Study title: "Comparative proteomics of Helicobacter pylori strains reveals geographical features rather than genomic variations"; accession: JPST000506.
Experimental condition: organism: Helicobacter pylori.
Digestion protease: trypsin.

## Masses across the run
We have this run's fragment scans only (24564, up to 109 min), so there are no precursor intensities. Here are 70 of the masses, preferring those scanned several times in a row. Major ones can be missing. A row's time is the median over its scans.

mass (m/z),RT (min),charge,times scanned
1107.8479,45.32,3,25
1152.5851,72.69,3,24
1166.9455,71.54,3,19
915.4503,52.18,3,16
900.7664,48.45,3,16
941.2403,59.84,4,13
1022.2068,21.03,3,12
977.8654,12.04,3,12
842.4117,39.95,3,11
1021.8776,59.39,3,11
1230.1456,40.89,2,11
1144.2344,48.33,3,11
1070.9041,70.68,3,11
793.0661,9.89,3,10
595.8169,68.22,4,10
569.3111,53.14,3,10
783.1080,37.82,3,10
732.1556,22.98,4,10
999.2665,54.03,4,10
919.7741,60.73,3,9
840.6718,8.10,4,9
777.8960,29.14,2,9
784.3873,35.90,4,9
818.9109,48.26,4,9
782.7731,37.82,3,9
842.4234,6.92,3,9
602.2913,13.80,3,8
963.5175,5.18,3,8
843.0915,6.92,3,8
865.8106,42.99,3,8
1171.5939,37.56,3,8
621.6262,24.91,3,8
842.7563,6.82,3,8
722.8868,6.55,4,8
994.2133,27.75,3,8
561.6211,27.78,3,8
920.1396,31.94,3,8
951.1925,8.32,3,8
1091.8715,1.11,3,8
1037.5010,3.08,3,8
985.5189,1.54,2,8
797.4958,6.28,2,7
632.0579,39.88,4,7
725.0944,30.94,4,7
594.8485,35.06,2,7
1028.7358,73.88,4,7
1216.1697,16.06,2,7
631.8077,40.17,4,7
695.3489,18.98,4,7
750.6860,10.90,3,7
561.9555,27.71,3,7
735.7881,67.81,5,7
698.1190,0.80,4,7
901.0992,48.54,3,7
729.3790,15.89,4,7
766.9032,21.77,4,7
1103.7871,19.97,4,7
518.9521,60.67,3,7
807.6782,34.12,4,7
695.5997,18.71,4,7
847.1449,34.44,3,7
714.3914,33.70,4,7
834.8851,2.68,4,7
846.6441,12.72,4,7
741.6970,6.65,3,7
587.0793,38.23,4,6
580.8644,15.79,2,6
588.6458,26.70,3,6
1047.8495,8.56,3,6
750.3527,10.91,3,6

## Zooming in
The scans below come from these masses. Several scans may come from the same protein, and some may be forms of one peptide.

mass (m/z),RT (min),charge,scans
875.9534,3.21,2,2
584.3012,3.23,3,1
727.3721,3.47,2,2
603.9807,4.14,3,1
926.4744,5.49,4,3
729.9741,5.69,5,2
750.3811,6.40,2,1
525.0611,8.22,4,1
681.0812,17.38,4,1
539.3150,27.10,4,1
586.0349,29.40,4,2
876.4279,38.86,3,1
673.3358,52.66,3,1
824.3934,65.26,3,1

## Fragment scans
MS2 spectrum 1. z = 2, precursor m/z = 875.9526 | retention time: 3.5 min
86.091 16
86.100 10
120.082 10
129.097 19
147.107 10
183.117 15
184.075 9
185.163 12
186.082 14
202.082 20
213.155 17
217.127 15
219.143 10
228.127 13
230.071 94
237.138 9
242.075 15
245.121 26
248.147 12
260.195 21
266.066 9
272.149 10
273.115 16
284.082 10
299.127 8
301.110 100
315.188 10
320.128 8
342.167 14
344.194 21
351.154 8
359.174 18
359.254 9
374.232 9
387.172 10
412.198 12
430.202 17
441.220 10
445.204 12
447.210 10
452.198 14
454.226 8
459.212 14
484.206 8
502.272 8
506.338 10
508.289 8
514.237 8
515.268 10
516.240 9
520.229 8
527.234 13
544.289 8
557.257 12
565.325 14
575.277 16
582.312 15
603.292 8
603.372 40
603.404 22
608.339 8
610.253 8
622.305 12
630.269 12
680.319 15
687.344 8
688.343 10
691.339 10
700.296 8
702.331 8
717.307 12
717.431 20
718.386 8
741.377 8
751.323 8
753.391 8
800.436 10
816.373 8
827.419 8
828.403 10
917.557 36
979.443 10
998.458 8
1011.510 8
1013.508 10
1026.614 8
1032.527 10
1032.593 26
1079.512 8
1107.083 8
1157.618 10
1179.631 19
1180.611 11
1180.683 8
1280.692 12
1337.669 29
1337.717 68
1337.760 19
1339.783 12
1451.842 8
Proposed sequence: NDAIGTFDSLNPFVLK, secure
Protein: a variant or close relative of ABC transporter substrate-binding protein (HG562_06145, A0AAE7PJI4)
Peak labels: b3 at 301.110; y12 at 1337.717; y8 at 917.557; y9 at 1032.593; y2 at 260.195; y6 at 717.431; a2 at 202.082; y10 at 1179.631; internal NPF at 359.174; a3 at 273.115; y11 at 1280.692; immonium F at 120.082; y4 at 506.338

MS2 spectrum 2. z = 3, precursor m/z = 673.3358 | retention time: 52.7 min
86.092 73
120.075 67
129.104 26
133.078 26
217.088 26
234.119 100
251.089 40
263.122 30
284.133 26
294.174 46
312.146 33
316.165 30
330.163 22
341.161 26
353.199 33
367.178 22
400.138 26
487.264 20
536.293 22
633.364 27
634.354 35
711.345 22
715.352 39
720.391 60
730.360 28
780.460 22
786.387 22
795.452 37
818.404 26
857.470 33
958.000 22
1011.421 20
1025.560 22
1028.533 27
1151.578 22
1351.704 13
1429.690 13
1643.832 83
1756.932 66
Proposed sequence: NFLTLDYFFHSPLEFK, probable
Protein: a variant or close relative of Restriction endonuclease (BB413_01575, A0A2A6XFU4)
Peak labels: y13 at 1643.832; y14 at 1756.932; y6 at 720.391; y11 2+ at 715.352; y7 at 857.470; y5 at 633.364; y1-H2O at 129.104; y9 at 1151.578; y11 at 1429.690

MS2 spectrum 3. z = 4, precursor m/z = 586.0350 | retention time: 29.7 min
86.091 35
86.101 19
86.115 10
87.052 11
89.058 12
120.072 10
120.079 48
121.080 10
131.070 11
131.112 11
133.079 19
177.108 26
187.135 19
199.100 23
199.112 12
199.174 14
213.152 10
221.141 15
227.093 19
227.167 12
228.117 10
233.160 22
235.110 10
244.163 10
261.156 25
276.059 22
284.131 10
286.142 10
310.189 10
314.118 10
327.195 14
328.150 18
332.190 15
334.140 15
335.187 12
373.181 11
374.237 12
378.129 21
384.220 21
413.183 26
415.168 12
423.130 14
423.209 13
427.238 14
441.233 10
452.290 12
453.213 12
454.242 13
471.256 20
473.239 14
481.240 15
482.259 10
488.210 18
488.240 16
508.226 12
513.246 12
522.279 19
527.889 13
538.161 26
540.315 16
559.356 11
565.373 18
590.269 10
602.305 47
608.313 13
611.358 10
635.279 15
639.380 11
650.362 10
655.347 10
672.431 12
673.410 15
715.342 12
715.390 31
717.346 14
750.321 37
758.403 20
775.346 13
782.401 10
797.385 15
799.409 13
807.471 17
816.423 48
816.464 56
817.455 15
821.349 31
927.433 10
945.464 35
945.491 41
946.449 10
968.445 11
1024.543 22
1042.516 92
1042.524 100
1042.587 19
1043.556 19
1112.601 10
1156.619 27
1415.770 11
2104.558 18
Proposed sequence: no reliable match

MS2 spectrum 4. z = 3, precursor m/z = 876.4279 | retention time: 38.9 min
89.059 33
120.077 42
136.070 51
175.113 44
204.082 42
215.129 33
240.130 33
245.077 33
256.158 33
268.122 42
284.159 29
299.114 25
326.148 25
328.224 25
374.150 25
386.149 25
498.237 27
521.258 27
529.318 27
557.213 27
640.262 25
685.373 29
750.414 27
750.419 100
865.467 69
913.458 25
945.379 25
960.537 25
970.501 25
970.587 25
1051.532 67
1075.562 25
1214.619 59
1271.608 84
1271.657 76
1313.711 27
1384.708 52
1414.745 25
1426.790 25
Proposed sequence: FNQGGSVIYNYIGYWDGYLGGKR, probable
Protein: Outer membrane beta-barrel protein HofB (BB432_02415, A0AAX0RIZ1)
Peak labels: y7 at 750.419; y11 at 1271.608; y8 at 865.467; y9 at 1051.532; y10 at 1214.619; y12 at 1384.708

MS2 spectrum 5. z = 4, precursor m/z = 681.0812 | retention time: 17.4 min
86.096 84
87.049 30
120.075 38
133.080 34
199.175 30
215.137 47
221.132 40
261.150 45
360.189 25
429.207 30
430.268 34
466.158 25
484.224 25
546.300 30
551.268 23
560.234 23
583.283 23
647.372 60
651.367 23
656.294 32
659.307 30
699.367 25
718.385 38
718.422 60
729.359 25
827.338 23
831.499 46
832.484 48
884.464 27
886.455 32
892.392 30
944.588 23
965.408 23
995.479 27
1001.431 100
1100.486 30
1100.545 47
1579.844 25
Proposed sequence: no confident match

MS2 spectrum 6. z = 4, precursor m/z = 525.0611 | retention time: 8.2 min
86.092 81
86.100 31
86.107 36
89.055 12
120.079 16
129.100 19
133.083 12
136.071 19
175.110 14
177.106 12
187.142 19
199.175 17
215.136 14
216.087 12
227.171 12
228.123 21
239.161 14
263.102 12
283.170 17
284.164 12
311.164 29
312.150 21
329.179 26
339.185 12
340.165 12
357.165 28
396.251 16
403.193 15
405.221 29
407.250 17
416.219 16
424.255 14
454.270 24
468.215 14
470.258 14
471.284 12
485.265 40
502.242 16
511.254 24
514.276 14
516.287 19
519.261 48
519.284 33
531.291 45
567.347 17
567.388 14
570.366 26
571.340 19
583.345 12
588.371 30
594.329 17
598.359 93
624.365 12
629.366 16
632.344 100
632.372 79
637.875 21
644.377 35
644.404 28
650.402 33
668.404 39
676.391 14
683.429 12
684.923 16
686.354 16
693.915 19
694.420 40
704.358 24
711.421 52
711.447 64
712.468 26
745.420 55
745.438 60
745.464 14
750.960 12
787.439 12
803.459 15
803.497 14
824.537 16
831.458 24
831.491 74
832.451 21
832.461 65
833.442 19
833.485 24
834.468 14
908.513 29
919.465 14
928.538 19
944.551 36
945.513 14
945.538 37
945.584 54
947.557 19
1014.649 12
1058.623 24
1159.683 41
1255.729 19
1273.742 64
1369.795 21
Proposed sequence: KLNEIILNTILSTLNNRK, secure
Protein: Ferrochelatase (hemH, A0A4Y4SKQ3)
Peak labels: b5 at 598.359; y7 at 832.461; b6 at 711.447; y11 at 1273.742; y6 at 745.438; y4 at 531.291; y10 at 1159.683; b4 at 485.265; b6-NH3 at 694.420; b12-NH3 2+ at 668.404; y8 at 945.538; y5 at 644.377; a5 at 570.366; y9 at 1058.623; y12-NH3 at 1369.795; y10-H2O 2+ at 571.340; y11-H2O at 1255.729; y12 2+ at 693.915; y16 2+ at 928.538; b7 at 824.537; y4-NH3 at 514.276

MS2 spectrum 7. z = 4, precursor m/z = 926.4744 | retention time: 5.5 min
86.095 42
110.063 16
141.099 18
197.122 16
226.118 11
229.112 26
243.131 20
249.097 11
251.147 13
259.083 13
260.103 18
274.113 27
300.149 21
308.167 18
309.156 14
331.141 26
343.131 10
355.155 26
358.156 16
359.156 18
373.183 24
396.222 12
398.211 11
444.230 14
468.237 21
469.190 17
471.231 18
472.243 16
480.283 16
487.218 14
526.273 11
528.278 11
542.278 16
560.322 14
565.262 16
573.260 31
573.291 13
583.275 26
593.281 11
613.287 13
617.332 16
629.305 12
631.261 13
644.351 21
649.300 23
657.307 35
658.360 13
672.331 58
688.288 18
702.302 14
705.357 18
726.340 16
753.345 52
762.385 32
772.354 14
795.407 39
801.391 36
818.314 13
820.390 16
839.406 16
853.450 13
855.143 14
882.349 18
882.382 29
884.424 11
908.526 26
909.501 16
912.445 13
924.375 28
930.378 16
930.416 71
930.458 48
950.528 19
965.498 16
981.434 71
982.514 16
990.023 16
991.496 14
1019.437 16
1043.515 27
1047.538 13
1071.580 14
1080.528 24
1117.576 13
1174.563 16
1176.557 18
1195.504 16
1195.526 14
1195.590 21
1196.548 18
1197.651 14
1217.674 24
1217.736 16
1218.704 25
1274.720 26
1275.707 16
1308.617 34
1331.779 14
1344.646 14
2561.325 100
Proposed sequence: IC(cam)VAEVEEIVPAGELDPDEIH(cam)LPGIYVQHIYK, outside chance; or IC(cam)VAEVEEIVPAGELDPDE(cam)IHLPGIYVQHIYK, outside chance; or IC(cam)VAEVEEIVPAGELDPD(cam)EIHLPGIYVQHIYK, outside chance
The site of the modification is ambiguous.
Protein: Succinyl-CoA:3-ketoacid coenzyme A transferase subunit A (scoA, Q9ZLE3), if the peptide is right
Peak labels, assuming the first: y22 at 2561.325; b8 at 930.416; b6 at 672.331; immonium L/I at 86.095; b7 at 801.391; internal PDEIH(cam)L at 762.385; b5 at 573.260; b9 at 1043.515; internal PAGELD at 583.275; y10 at 1217.674; internal PDEIH(cam) at 649.300; a6 at 644.351; y7 at 950.528; internal QHIY at 542.278; y16 2+ at 990.023; y4 at 560.322; b4 at 444.230; internal PGIYVQ at 658.360; y17 2+ at 1047.538; internal PAG at 226.118

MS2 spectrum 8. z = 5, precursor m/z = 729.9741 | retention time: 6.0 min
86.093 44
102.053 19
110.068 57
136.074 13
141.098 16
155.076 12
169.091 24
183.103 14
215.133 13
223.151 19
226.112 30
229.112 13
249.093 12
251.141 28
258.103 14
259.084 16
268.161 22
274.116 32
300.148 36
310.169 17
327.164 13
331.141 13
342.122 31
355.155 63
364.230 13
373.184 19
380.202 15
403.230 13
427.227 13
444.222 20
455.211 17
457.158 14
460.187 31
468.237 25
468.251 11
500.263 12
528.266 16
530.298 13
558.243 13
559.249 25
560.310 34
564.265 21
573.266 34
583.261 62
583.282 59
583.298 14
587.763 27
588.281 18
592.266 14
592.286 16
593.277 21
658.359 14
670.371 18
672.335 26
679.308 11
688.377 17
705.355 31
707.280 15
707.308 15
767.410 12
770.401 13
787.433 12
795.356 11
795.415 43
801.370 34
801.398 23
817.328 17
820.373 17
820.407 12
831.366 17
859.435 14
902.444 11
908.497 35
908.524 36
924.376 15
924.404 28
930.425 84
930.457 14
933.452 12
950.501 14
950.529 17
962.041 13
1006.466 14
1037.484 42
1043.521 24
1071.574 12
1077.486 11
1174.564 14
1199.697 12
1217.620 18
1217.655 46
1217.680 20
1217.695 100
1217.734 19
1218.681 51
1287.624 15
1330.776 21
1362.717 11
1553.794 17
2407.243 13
Proposed sequence: IC(cam)VAEVEEIVPAGELDPDEIHLPGIYVQHIYK, probable
Protein: Succinyl-CoA:3-ketoacid coenzyme A transferase subunit A (scoA, Q9ZLE3)
Peak labels: b8 at 930.425; immonium H at 110.068; immonium L/I at 86.093; b5 at 573.266; b7 at 801.370; y4 at 560.310; b2 at 274.116; b6 at 672.335; b9 at 1043.521; y11 at 1330.776; b4 at 444.222; y10 at 1217.680; immonium E at 102.053; b3 at 373.184; y5 at 688.377; y2 at 310.169; y7 at 950.501; immonium Y at 136.074; y21 at 2407.243; y6-NH3 at 770.401; y6 at 787.433

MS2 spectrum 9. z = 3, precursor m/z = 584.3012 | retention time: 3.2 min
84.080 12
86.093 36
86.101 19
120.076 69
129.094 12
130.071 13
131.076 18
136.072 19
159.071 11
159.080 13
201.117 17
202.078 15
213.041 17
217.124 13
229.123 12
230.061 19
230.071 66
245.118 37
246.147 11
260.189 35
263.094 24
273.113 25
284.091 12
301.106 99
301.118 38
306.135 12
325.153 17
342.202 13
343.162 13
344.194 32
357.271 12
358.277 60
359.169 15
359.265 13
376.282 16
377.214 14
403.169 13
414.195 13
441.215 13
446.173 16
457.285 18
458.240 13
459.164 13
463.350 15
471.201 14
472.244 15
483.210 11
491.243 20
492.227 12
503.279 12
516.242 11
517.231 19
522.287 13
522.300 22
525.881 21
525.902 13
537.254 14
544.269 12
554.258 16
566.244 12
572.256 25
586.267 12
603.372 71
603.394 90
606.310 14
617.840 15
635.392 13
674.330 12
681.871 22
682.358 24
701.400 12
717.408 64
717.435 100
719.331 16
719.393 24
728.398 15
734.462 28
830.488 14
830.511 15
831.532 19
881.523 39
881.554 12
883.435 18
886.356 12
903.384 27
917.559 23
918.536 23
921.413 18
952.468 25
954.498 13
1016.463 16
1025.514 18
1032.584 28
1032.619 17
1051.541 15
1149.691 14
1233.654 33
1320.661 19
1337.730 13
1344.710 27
The same neutral mass as scan 1, at another charge and at about the same time. The peaks in common include that scan's b3, y6, y8, y9 and y12.
Proposed sequence: NDAIGTFDSLNPFVLK, secure
Protein: a variant or close relative of ABC transporter substrate-binding protein (HG562_06145, A0AAE7PJI4)
Peak labels: y6 at 717.435; y5 at 603.394; y13-NH3 2+ at 717.408; b3 at 301.118; y9 at 1032.584; b9-H2O at 903.384; y8 at 917.559; internal PFVL at 457.285; b9 at 921.413; b6-H2O at 554.258; b7 at 719.331; b10-H2O at 1016.463; y7 at 830.511; y12 at 1337.730; b4 at 414.195; y3 at 359.265; b3-NH3 at 284.091; immonium K-NH3 at 84.080

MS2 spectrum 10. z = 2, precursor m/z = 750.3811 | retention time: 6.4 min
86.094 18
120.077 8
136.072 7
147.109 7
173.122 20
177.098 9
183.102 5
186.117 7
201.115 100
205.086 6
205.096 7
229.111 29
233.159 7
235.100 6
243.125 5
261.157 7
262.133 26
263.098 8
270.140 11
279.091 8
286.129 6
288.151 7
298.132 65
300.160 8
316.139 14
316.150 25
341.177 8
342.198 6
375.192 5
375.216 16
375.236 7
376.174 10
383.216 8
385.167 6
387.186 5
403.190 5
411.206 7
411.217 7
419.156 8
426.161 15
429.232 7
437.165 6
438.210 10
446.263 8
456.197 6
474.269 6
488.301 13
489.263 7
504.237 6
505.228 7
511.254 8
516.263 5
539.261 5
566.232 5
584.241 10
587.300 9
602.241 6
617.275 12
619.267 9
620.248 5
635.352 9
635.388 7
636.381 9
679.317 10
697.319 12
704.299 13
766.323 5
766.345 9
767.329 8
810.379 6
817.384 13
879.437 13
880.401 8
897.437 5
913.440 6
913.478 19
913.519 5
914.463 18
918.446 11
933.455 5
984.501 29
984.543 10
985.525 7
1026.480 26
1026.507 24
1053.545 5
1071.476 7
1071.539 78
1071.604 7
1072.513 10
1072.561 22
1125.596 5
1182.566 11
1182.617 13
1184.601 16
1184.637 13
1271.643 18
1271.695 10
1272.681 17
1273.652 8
Proposed sequence: DLSLSAYDFLIDK, secure
Protein: Nucleotidyl transferase AbiEii/AbiGii toxin family protein (BB451_07835, A0AB73QIJ4)
Peak labels: y9 at 1071.539; y8 at 984.501; b3 at 316.150; y7 at 913.478; y11 at 1271.643; immonium L/I at 86.094; y10 at 1184.637; y4 at 488.301; b6 at 587.300; y5 at 635.388; b4 at 429.232; b4-H2O at 411.217; a3 at 288.151; internal SAYD at 437.165; b5 at 516.263; y9-H2O at 1053.545

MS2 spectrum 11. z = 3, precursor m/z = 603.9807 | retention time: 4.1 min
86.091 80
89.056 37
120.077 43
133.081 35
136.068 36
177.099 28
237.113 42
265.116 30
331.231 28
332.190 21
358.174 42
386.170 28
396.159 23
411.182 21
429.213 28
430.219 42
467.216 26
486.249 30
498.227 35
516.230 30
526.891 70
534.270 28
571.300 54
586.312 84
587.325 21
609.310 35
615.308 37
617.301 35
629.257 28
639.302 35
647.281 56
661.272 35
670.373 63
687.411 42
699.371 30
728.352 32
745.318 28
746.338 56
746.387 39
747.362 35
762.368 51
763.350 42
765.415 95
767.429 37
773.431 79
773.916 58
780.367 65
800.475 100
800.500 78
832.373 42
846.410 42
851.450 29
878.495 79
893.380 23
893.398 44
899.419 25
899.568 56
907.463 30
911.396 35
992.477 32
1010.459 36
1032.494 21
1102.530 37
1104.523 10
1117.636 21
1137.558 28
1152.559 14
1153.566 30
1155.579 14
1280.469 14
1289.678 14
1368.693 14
Proposed sequence: YTPPYASMVLQDLALK, probable
Protein: Ferrochelatase (hemH, A0A4Y4SKQ3)
Peak labels: y11-NH3 2+ at 586.312; y14 2+ at 773.431; y7 at 800.500; b7 at 780.367; y6-NH3 at 670.373; y8 at 899.568; y6 at 687.411; b9 at 1010.459; b8 at 911.396; b9-H2O at 992.477; b2 at 265.116; y3 at 331.231; b8-H2O at 893.380; y10 at 1117.636

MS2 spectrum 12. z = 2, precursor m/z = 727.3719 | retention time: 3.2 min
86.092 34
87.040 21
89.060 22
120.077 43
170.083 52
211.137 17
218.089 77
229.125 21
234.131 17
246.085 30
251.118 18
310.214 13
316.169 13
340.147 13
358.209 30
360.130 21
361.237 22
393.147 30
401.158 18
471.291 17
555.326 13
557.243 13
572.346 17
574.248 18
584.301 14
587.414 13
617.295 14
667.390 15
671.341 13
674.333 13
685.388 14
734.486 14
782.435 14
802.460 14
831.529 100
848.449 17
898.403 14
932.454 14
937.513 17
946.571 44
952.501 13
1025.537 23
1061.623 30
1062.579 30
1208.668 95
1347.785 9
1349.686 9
Proposed sequence: NMFDDPFILTIK, probable
Protein: Ferrochelatase (hemH, A0A4Y4SKQ3)
Peak labels: y7 at 831.529; y10 at 1208.668; y8 at 946.571; internal PFILT at 572.346; y6 at 734.486; y5 at 587.414

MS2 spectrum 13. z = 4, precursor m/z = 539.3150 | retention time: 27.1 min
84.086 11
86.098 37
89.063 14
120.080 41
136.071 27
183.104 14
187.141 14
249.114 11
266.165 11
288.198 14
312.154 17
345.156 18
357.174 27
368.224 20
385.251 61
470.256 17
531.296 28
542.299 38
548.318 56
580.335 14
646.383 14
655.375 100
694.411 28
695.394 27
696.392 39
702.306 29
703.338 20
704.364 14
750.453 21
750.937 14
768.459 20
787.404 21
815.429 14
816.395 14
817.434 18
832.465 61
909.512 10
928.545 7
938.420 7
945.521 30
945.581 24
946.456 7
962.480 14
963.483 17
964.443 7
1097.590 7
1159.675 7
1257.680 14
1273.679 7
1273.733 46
Proposed sequence: (cam)-KLNEIILNTILSTLNNRK, outside chance
Protein: Ferrochelatase (hemH, A0A4Y4SKQ3), if the peptide is right
Peak labels: b5 at 655.375; a3 at 385.251; y7 at 832.465; y11 at 1273.733; b4 at 542.299; immonium L/I at 86.098; y4 at 531.296; internal LNE at 357.174; y13 2+ at 750.453; b6 at 768.459; y10 2+ at 580.335; y7-NH3 at 815.429; y16 2+ at 928.545; y10 at 1159.675

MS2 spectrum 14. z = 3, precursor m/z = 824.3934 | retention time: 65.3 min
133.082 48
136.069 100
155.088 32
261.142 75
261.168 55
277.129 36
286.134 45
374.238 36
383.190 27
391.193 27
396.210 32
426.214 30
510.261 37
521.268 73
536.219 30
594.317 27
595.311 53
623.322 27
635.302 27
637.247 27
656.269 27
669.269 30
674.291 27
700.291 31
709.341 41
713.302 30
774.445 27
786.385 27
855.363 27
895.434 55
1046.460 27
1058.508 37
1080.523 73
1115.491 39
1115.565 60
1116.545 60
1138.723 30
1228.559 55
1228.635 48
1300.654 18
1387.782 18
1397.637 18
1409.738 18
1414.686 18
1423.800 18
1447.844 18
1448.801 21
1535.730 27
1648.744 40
Against scan 4, the neutral mass is about 156.10 Da lighter. Shifted by that mass: that scan's y7 to 594.317 (y6 here), y9 to 895.434 (y8 here), y10 to 1058.508 (y9 here).
Proposed sequence: FNQGGSVIYNYIGYWDGYLGGK, probable
Protein: Outer membrane beta-barrel protein HofB (BB432_02415, A0AAX0RIZ1)
Peak labels: b10 at 1080.523; y8 at 895.434; y7 at 709.341; y9 at 1058.508; y4 at 374.238; b8-NH3 at 786.385; y6 at 594.317

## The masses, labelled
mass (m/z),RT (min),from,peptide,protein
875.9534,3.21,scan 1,NDAIGTFDSLNPFVLK,a variant or close relative of ABC transporter substrate-binding protein (A0AAE7PJI4)
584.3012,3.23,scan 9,NDAIGTFDSLNPFVLK,a variant or close relative of ABC transporter substrate-binding protein (A0AAE7PJI4)
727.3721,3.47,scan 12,NMFDDPFILTIK,hemH
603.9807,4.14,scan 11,YTPPYASMVLQDLALK,hemH
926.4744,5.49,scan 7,IC(cam)VAEVEEIVPAGELDPDEIH(cam)LPGIYVQHIYK (only a guess),"scoA, if the peptide is right"
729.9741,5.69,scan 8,IC(cam)VAEVEEIVPAGELDPDEIHLPGIYVQHIYK,scoA
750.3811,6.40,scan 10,DLSLSAYDFLIDK,Nucleotidyl transferase AbiEii/AbiGii toxin family protein (A0AB73QIJ4)
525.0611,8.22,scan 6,KLNEIILNTILSTLNNRK,hemH
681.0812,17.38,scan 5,unknown,-
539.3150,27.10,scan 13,(cam)-KLNEIILNTILSTLNNRK (only a guess),"hemH, if the peptide is right"
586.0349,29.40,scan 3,unknown,-
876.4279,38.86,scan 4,FNQGGSVIYNYIGYWDGYLGGKR,Outer membrane beta-barrel protein HofB (A0AAX0RIZ1)
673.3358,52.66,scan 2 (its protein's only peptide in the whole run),NFLTLDYFFHSPLEFK,a variant or close relative of Restriction endonuclease (A0A2A6XFU4) (rests on one peptide)
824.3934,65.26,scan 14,FNQGGSVIYNYIGYWDGYLGGK,Outer membrane beta-barrel protein HofB (A0AAX0RIZ1)

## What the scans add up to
- Scans 4 and 14: 2 peptides of Outer membrane beta-barrel protein HofB (BB432_02415, A0AAX0RIZ1). These scans cover residues 103-125 of its 479 residues.
- Scans 6, 11 and 12: 3 peptides of Ferrochelatase (hemH, A0A4Y4SKQ3). These scans cover residues 43-54, 113-128 and 179-196 of its 335 residues. Scan 13 may belong here too.